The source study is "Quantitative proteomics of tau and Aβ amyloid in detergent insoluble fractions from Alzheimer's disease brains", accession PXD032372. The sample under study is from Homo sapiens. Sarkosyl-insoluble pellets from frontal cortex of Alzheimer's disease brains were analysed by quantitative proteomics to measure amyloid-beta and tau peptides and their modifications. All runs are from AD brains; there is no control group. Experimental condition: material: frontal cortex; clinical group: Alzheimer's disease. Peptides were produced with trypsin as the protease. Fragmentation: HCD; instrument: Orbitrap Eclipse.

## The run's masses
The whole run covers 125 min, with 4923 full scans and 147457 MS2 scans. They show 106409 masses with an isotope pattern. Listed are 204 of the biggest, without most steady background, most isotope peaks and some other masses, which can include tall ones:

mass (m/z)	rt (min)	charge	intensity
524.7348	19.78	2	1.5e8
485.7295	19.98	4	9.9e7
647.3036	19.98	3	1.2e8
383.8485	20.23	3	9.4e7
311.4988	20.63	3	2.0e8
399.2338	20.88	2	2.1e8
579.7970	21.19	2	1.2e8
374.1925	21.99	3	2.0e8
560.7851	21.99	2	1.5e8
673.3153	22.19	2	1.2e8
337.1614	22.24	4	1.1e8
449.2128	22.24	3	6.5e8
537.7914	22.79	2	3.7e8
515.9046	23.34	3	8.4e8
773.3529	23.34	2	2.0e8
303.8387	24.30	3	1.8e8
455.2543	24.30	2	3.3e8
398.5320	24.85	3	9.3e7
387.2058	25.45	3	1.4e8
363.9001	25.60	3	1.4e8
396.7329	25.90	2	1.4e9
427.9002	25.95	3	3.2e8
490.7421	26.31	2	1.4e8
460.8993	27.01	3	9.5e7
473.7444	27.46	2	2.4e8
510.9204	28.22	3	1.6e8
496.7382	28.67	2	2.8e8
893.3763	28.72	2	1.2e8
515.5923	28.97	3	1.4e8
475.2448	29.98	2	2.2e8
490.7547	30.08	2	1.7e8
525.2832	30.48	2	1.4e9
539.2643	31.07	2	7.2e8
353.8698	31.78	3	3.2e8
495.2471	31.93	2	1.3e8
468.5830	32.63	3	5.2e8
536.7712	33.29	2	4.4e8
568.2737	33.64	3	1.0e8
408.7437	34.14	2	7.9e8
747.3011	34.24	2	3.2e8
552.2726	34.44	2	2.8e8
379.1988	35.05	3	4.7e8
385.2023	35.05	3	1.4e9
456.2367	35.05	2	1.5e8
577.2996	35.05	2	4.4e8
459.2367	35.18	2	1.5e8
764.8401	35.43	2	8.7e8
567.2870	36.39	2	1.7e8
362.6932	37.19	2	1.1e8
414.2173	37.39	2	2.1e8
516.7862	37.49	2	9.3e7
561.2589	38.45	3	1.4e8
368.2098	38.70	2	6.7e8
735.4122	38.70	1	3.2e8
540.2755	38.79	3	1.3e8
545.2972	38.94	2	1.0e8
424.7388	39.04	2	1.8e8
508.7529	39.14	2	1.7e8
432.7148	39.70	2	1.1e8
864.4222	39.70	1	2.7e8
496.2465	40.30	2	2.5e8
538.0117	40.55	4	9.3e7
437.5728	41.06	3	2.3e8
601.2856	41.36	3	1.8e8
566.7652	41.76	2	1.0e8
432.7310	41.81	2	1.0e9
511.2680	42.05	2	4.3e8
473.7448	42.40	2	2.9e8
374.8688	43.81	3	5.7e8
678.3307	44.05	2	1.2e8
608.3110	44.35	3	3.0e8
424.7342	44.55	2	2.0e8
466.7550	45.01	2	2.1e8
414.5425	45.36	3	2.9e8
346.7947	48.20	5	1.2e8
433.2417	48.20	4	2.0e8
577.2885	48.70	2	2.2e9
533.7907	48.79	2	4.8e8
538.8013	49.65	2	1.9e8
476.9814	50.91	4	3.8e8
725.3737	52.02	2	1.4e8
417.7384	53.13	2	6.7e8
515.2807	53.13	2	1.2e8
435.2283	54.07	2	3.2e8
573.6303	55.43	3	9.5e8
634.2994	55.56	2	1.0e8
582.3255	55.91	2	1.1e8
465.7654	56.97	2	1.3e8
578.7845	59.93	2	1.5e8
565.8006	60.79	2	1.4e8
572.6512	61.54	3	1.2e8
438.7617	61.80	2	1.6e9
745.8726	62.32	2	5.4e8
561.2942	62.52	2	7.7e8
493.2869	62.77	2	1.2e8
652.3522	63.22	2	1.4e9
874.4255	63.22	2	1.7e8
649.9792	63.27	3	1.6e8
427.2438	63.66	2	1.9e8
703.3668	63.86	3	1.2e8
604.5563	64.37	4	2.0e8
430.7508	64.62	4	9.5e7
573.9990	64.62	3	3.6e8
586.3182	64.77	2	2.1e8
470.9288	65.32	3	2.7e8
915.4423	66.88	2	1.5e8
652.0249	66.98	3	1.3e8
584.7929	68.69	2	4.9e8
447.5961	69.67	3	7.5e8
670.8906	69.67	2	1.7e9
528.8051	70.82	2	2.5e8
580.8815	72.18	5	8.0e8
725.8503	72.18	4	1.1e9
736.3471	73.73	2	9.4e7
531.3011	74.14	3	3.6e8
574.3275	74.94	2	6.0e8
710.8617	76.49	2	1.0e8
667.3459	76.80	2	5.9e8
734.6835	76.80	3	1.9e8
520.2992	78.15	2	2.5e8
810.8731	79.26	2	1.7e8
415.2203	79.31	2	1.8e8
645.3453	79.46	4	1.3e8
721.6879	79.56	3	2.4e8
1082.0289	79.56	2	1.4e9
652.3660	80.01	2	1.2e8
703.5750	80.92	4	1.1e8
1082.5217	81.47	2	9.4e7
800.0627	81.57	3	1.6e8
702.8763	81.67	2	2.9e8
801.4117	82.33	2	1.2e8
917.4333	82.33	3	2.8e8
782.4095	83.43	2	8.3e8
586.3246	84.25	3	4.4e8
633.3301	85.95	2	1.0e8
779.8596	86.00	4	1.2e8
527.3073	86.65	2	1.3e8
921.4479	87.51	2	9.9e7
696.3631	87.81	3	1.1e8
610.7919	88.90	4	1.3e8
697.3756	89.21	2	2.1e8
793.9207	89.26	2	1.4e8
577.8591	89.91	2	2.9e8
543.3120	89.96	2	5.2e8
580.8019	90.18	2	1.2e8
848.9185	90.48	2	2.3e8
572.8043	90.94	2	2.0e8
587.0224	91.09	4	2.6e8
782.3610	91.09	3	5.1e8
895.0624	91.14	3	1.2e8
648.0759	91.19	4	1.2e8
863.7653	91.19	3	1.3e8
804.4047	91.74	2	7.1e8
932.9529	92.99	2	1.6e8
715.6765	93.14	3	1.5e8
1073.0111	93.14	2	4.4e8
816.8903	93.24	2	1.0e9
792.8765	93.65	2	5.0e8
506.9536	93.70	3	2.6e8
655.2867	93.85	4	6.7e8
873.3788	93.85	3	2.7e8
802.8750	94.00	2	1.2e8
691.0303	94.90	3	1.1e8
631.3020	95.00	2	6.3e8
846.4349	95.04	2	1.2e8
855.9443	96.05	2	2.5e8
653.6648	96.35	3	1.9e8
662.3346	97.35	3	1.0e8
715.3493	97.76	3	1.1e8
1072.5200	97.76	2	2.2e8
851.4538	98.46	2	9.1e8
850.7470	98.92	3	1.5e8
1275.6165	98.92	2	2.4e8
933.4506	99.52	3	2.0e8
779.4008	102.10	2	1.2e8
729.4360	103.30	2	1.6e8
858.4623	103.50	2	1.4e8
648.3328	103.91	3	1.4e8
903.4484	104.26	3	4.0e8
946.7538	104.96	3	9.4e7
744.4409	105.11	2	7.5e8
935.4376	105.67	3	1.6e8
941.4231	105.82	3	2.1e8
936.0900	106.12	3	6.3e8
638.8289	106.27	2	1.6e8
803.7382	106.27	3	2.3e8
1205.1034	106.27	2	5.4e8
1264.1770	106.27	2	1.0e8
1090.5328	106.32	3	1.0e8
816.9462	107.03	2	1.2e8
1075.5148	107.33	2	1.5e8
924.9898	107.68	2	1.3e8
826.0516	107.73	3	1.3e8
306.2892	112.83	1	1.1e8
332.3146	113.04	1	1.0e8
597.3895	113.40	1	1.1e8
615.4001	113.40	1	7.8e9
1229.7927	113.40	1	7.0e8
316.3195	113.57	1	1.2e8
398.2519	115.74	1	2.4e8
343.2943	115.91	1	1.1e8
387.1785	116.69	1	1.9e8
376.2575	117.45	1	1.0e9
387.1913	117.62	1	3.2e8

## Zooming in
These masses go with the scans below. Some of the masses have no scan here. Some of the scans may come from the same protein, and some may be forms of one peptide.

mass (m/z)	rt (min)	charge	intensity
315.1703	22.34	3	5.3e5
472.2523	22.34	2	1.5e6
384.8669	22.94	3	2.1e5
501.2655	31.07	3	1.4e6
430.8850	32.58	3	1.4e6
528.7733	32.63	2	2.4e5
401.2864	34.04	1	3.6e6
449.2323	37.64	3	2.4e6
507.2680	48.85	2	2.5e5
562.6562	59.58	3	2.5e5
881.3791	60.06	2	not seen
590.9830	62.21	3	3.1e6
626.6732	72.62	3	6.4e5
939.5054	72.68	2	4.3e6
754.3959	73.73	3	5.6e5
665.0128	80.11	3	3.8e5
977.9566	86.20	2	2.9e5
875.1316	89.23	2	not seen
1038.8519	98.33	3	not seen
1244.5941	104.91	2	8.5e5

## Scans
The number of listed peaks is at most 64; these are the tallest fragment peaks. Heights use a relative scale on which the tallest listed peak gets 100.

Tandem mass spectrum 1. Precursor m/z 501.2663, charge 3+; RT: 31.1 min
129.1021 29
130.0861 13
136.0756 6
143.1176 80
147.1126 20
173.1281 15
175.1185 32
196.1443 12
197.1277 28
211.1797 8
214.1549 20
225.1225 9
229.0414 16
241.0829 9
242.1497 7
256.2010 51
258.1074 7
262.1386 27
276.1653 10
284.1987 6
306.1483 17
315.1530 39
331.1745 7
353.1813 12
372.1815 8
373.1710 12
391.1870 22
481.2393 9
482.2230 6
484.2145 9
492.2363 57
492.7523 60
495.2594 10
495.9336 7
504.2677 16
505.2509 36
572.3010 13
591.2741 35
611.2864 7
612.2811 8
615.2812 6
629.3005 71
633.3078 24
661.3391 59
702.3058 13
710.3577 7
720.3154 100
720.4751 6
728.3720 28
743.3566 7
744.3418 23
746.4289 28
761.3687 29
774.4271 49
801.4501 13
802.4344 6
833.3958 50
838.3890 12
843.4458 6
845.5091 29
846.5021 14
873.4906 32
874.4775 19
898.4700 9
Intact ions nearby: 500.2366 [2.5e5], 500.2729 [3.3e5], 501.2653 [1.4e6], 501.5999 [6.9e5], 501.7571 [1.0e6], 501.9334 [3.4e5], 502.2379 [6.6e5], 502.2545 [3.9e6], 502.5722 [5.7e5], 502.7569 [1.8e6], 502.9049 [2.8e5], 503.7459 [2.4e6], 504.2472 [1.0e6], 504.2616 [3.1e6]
Matches:
- RFSNVGLVHTSER (confidence 0.99)
Peaks accounted for:
175.12  y1
391.19  y3
492.24  y4
629.30  y5
315.15  y5 2+
728.37  y6
898.47  y8
505.25  b4
661.34  b6
331.17  b6 2+
774.43  b7
873.49  b8
611.29  y5-H2O
612.28  y5-NH3
306.15  y5-H2O 2+
710.36  y6-H2O
746.43  a7
495.26  precursor-H2O 3+

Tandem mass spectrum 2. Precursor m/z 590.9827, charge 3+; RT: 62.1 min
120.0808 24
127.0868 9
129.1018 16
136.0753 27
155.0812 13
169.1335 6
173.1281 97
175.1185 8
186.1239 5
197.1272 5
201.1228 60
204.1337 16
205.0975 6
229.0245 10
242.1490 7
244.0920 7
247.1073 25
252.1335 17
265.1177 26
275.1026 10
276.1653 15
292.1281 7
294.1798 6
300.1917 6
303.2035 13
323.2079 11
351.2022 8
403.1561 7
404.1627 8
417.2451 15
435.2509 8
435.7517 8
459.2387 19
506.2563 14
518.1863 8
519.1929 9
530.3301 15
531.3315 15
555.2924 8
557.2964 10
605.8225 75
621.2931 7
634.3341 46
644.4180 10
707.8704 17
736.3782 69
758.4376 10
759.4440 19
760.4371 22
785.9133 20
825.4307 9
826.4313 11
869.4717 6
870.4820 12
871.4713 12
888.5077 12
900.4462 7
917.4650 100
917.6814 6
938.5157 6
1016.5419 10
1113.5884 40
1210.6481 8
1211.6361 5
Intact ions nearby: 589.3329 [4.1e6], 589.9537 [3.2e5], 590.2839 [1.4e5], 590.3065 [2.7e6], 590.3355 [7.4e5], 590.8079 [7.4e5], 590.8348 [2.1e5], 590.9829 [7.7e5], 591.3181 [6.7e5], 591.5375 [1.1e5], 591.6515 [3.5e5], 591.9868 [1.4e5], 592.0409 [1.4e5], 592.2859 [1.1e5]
Matches:
- SLVGFGPPVPAKDTETR (confidence 0.99)
Peaks accounted for:
175.12  y1
276.17  y2
506.26  y4
917.47  y8
459.24  y8 2+
1016.54  y9
1113.59  y10
557.30  y10 2+
1210.65  y11
605.82  y11 2+
634.33  y12 2+
707.87  y13 2+
736.38  y14 2+
785.91  y15 2+
201.12  b2
300.19  b3
900.45  y8-NH3
173.13  a2
127.09  int. GP-CO
155.08  int. GP
169.13  int. PV-CO
197.13  int. PV
205.10  int. GF
252.13  int. GPP
294.18  int. PPV
351.20  int. GPPV
120.08  imm F

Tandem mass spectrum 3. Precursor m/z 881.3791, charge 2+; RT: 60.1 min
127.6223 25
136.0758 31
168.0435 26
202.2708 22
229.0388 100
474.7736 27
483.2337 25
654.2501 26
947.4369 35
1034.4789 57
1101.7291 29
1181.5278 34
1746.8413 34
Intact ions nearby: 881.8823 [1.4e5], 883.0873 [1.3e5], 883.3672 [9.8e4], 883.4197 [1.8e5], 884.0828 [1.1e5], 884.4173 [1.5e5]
Matches:
- YSESNFSVDDQDLSR (confidence 0.60)
- other (confidence 0.40)
Peaks accounted for:
947.44  y8
1034.48  y9
1181.53  y10
136.08  imm Y

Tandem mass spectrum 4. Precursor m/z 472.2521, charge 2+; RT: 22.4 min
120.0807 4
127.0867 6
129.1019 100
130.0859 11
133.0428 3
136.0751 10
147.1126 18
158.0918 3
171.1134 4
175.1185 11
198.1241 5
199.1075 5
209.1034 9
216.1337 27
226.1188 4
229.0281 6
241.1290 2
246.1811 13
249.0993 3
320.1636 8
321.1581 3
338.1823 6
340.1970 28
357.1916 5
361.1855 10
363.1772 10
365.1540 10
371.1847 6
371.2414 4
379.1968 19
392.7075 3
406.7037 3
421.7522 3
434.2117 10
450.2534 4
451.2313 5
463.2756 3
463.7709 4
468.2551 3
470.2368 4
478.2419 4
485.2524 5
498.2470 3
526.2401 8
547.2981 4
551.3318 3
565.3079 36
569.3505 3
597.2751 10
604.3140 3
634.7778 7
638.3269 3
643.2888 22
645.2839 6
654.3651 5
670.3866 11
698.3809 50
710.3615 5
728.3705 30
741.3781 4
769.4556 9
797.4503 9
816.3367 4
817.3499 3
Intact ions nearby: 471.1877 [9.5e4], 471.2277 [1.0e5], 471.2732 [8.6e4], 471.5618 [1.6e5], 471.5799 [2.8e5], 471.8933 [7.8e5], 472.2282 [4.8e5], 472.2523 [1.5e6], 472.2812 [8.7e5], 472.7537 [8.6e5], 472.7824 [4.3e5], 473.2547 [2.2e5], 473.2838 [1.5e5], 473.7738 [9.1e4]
Matches:
- SKYPQHAL (confidence 0.99)
Peaks accounted for:
340.20  y3
468.26  y4
565.31  y5
728.37  y6
216.13  b2
379.20  b3
371.18  b6 2+
406.70  b7 2+
451.23  y4-NH3
226.12  y4-NH3 2+
198.12  b2-H2O
199.11  b2-NH3
361.19  b3-H2O
363.18  int. PQH
434.21  int. PQHA
526.24  int. YPQH
136.08  imm Y

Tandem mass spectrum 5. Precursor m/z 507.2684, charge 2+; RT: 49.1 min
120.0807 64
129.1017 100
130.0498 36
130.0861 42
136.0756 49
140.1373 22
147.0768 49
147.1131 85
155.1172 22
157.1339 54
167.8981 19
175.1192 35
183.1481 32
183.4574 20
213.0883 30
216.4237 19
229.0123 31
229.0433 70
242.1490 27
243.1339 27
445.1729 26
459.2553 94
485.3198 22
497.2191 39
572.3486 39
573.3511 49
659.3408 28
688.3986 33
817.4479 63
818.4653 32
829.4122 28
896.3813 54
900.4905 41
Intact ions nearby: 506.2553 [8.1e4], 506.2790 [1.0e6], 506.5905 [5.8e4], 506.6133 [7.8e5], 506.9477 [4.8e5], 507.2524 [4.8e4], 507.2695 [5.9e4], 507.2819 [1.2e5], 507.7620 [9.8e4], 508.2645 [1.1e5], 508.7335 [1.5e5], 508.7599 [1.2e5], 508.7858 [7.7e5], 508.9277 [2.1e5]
Matches: no confident match

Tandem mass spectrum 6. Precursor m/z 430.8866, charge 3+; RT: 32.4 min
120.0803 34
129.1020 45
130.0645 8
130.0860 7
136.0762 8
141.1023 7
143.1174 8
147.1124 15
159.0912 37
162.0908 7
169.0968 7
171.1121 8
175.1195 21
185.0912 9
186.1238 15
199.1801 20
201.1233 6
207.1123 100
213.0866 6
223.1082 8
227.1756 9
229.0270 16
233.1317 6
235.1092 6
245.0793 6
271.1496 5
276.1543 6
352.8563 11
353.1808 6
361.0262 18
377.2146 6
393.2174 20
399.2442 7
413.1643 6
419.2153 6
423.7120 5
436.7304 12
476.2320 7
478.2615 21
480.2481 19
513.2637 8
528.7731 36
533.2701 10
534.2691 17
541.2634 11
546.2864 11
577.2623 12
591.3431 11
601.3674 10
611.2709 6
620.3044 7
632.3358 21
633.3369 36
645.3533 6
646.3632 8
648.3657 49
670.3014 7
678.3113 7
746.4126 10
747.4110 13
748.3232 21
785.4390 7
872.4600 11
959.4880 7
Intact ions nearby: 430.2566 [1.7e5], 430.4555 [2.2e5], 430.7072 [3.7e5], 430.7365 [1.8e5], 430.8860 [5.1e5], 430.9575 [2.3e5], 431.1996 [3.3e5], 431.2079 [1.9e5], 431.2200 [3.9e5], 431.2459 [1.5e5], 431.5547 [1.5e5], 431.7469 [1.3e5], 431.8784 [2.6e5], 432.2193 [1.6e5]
Matches:
- SFPSSHGLTTTR (confidence 0.99)
Peaks accounted for:
175.12  y1
377.21  y3
478.26  y4
591.34  y5
648.37  y6
785.44  y7
393.22  y7 2+
872.46  y8
436.73  y8 2+
959.49  y9
480.25  y9 2+
528.77  y10 2+
235.11  b2
207.11  a2
120.08  imm F
Likely interfering peptide: KPAEDEWGKTPDAM[Oxidation]K [z=4] - y1 147.11, b5 541.26, y5 577.26, b6 670.30, y6 678.31

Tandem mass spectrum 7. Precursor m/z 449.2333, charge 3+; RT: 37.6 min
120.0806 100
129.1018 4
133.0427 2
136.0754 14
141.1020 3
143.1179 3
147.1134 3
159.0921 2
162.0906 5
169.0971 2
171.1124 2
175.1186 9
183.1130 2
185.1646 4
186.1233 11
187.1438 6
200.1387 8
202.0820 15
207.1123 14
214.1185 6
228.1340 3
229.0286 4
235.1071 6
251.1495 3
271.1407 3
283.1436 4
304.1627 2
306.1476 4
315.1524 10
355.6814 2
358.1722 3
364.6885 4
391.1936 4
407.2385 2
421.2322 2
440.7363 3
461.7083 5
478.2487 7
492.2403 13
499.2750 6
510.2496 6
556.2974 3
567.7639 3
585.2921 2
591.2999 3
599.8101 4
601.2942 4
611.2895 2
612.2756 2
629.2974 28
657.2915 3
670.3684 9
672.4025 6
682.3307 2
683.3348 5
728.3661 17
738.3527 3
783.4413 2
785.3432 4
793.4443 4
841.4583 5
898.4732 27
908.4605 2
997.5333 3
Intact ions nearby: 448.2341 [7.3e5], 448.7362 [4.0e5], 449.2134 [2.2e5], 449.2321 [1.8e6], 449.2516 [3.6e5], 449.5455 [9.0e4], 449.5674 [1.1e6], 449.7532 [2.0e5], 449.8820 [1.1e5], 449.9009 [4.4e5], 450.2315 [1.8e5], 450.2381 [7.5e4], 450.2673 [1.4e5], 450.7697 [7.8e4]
Relative to scan 1, this peptide measures about 156.10 Da lighter. Shared peaks include that scan's y1, y3, y4, y5, y5 2+, y6 and y8.
Matches:
- FSNVGLVHTSER (confidence 0.99)
Peaks accounted for:
175.12  y1
304.16  y2
391.19  y3
492.24  y4
629.30  y5
315.15  y5 2+
728.37  y6
364.69  y6 2+
841.46  y7
421.23  y7 2+
898.47  y8
997.53  y9
499.28  y9 2+
556.30  y10 2+
599.81  y11 2+
235.11  b2
478.25  b9 2+
611.29  y5-H2O
612.28  y5-NH3
306.15  y5-H2O 2+
355.68  y6-H2O 2+
440.74  y8-H2O 2+
591.30  y11-NH3 2+
601.29  b6-NH3
207.11  a2
143.12  int. GL-CO
171.11  int. GL
186.12  int. NV-CO
202.08  int. SN
214.12  int. NV
271.14  int. NVG
358.17  int. SNVG
407.24  int. GLVH
120.08  imm F

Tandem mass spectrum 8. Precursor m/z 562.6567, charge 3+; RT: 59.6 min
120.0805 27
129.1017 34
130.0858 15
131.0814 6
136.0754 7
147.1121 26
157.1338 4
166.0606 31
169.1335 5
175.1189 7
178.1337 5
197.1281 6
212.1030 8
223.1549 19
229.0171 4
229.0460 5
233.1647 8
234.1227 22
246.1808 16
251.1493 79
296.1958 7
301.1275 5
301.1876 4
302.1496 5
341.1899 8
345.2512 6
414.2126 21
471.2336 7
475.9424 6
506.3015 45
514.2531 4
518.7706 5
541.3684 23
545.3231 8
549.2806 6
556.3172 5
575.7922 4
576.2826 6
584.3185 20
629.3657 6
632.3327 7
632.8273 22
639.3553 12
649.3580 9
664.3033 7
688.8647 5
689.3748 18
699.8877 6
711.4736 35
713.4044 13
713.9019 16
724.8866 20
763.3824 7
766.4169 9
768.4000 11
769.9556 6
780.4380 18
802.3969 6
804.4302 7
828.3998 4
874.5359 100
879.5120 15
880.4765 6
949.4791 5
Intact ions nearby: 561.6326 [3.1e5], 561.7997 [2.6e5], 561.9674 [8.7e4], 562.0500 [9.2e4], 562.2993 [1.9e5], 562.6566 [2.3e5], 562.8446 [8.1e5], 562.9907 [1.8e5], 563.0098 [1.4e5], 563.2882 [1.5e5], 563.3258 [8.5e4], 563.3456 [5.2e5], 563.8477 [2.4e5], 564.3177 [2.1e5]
Matches:
- FLKEEPQRLDGLLK (confidence 0.90)
Peaks accounted for:
147.11  y1
545.32  y5
649.36  y11 2+
713.40  y12 2+
475.94  y12 3+
769.96  y13 2+
713.90  b12 2+
129.10  y1-H2O
130.09  y1-NH3
233.16  a2
120.08  imm F
Likely interfering peptide: LHYGLPVVVK [z=2] - y2 246.18, b2 251.15, y3 345.25, b3 414.21, b4 471.23, y5 541.37, b5 584.32, y7 711.47, b7 780.44, y8 874.54, b8 879.51

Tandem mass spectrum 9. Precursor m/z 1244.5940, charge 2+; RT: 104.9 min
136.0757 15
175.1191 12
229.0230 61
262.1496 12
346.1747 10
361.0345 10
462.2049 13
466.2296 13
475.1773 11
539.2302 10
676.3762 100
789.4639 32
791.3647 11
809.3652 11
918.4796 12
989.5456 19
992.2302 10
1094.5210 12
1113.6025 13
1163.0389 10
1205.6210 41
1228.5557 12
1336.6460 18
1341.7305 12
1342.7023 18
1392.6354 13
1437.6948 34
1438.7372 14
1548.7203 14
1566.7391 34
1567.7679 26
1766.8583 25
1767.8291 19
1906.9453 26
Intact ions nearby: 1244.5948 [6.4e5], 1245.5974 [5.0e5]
Matches:
- LSYASAESLETMSEAELPLGFSR (confidence 0.99)
Peaks accounted for:
175.12  y1
262.15  y2
676.38  y6
789.46  y7
989.55  y9
1205.62  y11
1336.65  y12
1437.69  y13
1566.74  y14
1766.86  y16
809.37  b8
1548.72  y14-H2O
346.17  b3-H2O
791.36  b8-H2O
136.08  imm Y

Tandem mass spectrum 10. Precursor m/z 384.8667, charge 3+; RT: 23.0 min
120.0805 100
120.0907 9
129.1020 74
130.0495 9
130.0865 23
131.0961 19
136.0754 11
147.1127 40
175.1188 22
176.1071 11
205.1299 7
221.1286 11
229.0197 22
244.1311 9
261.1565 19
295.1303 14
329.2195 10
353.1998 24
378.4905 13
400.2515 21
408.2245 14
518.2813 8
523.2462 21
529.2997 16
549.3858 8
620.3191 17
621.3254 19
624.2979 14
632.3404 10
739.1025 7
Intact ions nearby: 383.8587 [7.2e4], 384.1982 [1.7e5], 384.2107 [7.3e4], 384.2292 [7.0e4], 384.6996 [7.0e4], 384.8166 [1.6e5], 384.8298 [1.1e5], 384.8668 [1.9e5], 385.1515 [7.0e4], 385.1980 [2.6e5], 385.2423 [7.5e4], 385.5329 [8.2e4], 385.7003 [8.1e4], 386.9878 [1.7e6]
Matches:
- KVTAETDFNK (confidence 0.99)
Peaks accounted for:
147.11  y1
261.16  y2
408.22  y3
523.25  y4
624.30  y5
329.22  b3
400.25  b4
529.30  b5
129.10  y1-H2O
130.09  y1-NH3
244.13  y2-NH3
120.08  imm F

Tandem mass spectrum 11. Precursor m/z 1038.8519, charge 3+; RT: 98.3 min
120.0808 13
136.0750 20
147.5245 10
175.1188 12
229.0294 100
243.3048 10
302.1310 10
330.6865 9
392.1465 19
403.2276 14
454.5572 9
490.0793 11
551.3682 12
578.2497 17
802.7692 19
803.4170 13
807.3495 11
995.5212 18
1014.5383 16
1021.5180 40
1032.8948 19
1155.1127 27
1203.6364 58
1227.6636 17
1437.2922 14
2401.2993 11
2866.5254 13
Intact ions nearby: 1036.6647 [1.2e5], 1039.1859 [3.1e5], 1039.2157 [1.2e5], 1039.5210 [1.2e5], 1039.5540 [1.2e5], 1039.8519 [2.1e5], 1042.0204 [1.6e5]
Matches:
- SVDFEMPPPSPPLNLHELSGPAEGASLTPK (confidence 0.60)
- other (confidence 0.40)
Peaks accounted for:
1227.66  y13
1014.54  y20 2+
1155.11  y23 2+
1203.64  y24 2+
302.13  b3
578.25  b5
392.15  int. DFE
120.08  imm F

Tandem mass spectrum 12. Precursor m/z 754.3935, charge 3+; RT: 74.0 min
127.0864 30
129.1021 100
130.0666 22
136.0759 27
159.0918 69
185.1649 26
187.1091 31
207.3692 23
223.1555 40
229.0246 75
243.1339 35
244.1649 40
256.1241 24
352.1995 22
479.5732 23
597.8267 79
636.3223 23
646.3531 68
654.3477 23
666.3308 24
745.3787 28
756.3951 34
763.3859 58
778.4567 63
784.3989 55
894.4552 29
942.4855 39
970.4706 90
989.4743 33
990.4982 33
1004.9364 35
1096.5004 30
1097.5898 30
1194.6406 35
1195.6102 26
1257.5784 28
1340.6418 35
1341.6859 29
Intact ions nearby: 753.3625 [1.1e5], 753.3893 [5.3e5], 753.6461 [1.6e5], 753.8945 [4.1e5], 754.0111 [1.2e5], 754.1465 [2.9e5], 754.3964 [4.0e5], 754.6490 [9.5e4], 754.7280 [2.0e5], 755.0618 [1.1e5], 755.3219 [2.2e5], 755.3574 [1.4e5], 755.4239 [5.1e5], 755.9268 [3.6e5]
Matches:
- RQVDEGVWPPPNNLLSQSPK (confidence 0.90)
Peaks accounted for:
244.16  y2
1097.59  y10
1194.64  y11
597.83  y11 2+
646.35  y12 2+
784.40  b7
970.47  b8
129.10  y1-H2O
756.40  a7
159.09  imm W

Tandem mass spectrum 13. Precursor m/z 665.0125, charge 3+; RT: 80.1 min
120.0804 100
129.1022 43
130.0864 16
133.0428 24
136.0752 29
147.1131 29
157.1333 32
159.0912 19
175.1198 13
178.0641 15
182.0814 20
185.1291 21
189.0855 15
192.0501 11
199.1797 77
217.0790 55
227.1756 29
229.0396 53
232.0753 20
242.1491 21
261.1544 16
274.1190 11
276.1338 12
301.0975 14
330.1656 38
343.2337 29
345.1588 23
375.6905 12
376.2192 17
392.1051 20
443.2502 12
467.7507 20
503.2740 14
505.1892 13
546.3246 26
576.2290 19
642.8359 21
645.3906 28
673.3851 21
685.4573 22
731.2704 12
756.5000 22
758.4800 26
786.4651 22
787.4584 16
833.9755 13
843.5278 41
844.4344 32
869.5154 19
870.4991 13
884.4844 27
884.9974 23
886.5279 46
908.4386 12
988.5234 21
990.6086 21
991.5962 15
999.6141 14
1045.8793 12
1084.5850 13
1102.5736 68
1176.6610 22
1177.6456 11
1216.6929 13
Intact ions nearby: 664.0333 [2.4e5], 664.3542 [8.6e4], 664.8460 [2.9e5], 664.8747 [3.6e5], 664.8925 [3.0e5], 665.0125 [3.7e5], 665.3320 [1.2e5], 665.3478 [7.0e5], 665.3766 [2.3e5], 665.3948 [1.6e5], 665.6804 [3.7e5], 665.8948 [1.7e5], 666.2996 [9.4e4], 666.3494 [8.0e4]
Matches:
- LAC[Carbamidomethyl]C[Carbamidomethyl]ALQDAFSATLKPVK (confidence 0.99)
Peaks accounted for:
147.11  y1
343.23  y3
685.46  y6
756.50  y7
843.53  y8
990.61  y9
1176.66  y11
185.13  b2
345.16  b3
505.19  b4
576.23  b5
129.10  y1-H2O
130.09  y1-NH3
157.13  a2
392.11  int. AC[Carbamidomethyl]C[Carbamidomethyl]
120.08  imm F
133.04  imm C(cam)
Likely interfering peptide: SELIQLVAVTQK [z=2] - b3 330.17, y3 376.22, b4 443.25, y5 546.32, y6 645.39, y7 758.48, y9 999.61

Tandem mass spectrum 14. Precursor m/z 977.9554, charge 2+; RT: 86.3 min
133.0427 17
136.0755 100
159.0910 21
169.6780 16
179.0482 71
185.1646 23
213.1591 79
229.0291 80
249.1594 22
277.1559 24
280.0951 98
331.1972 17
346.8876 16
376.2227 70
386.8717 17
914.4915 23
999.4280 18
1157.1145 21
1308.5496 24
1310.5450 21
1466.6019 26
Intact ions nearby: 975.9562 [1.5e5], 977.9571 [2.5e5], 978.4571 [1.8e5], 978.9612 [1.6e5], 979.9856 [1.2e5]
Matches:
- VLYLSAFTSKDEGTYTC[Carbamidomethyl] (confidence 0.90)
Peaks accounted for:
179.05  y1
280.10  y2
1308.55  y11
1466.60  y13
213.16  b2
376.22  b3
185.16  a2
249.16  int. LY-CO
277.16  int. LY
133.04  imm C(cam)
136.08  imm Y

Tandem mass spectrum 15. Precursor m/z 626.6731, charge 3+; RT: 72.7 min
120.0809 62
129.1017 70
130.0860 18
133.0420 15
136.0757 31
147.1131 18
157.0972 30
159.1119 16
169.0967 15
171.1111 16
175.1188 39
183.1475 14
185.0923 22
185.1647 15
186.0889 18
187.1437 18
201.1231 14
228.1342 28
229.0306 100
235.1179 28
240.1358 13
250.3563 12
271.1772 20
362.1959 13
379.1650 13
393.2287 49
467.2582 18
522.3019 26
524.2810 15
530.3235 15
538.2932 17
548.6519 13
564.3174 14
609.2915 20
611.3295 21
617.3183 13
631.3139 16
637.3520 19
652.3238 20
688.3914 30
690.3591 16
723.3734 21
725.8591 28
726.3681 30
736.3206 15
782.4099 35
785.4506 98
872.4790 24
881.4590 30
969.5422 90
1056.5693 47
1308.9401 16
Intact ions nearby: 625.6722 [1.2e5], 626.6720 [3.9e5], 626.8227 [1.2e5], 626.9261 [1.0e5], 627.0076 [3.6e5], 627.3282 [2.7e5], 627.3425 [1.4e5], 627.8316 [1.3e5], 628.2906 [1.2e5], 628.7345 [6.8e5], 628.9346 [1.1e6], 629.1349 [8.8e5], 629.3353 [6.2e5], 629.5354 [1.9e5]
Matches:
- LGGAPAAQGVSPSPSAILER (confidence 0.99)
Peaks accounted for:
175.12  y1
530.32  y4
688.39  y6
785.45  y7
393.23  y7 2+
872.48  y8
969.54  y9
1056.57  y10
171.11  b2
228.13  b3
467.26  b6
538.29  b7
723.37  b9
524.28  int. PAAQGV

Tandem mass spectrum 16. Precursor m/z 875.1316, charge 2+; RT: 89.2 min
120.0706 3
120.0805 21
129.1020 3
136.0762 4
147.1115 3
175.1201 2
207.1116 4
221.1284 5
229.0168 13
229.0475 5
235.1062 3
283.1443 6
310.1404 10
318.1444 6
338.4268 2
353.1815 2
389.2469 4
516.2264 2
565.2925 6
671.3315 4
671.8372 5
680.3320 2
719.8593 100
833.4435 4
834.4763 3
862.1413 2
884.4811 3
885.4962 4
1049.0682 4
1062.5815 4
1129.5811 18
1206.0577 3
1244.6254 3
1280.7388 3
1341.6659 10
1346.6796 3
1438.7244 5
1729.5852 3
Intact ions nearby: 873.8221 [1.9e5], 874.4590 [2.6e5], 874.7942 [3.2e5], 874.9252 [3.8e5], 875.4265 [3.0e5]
Matches: none found

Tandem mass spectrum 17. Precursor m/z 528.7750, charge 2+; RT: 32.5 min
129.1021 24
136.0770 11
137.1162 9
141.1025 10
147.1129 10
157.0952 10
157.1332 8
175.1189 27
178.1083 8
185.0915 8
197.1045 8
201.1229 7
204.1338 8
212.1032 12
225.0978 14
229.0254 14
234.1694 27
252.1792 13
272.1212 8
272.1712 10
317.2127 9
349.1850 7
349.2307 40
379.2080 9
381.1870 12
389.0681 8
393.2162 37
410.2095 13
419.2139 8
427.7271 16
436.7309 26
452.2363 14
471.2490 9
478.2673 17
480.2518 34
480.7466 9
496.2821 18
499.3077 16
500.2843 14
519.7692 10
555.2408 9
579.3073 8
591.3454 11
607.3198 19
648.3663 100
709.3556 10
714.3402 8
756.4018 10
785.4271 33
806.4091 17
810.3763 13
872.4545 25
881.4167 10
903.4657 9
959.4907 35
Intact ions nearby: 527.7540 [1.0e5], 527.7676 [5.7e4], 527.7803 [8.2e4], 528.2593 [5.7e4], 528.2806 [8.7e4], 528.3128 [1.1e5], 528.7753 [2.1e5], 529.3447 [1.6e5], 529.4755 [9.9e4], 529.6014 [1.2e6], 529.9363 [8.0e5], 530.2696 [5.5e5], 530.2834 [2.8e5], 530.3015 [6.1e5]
Against scan 6, the neutral mass is about 234.10 Da lighter. The peaks in common include scan 6's y5, y6, y7, y7 2+, y8, y8 2+, y9 and y9 2+.
Matches:
- PSSHGLTTTR (confidence 0.99)
Peaks accounted for:
175.12  y1
478.27  y4
591.35  y5
648.37  y6
785.43  y7
393.22  y7 2+
872.45  y8
436.73  y8 2+
959.49  y9
480.25  y9 2+
185.09  b2
272.12  b3
427.73  y8-H2O 2+
471.25  y9-H2O 2+
157.10  a2
519.77  precursor-H2O 2+
197.10  int. SH-CO
225.10  int. SH

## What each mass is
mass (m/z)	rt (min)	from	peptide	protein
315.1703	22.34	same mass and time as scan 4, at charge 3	SKYPQHAL	SRCIN1
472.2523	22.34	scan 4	SKYPQHAL	SRCIN1
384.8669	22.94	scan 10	KVTAETDFNK	SRCIN1
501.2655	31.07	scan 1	RFSNVGLVHTSER	SRCIN1
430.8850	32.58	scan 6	SFPSSHGLTTTR	SRCIN1
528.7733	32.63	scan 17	PSSHGLTTTR	SRCIN1
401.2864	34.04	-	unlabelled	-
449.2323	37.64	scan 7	FSNVGLVHTSER	SRCIN1
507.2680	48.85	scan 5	unlabelled	-
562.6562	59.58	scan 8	FLKEEPQRLDGLLK	SRCIN1
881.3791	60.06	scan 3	YSESNFSVDDQDLSR (uncertain)	ARFGEF3, if the peptide is right
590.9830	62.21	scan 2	SLVGFGPPVPAKDTETR	SRCIN1
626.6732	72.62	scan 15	LGGAPAAQGVSPSPSAILER	SRCIN1
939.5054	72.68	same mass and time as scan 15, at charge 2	LGGAPAAQGVSPSPSAILER	SRCIN1
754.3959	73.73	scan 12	RQVDEGVWPPPNNLLSQSPK	SRCIN1
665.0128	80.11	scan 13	LAC[Carbamidomethyl]C[Carbamidomethyl]ALQDAFSATLKPVK	ARFGEF3
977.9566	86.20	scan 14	VLYLSAFTSKDEGTYTC[Carbamidomethyl]	THY1
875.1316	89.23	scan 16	unlabelled	-
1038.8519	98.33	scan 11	SVDFEMPPPSPPLNLHELSGPAEGASLTPK (uncertain)	SRCIN1, if the peptide is right
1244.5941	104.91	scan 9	LSYASAESLETMSEAELPLGFSR	SRCIN1

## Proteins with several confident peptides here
- Scans 1, 2, 4, 6, 7, 8, 9, 10, 12, 15 and 17: 11 peptides of SRC kinase signaling inhibitor 1 (SRCIN1, Q9C0H9). These scans cover residues 43-55, 89-96, 136-158, 352-371, 551-567, 800-813, 827-856 and 1012-1023 of its 1183 residues. Scan 11 may belong here too.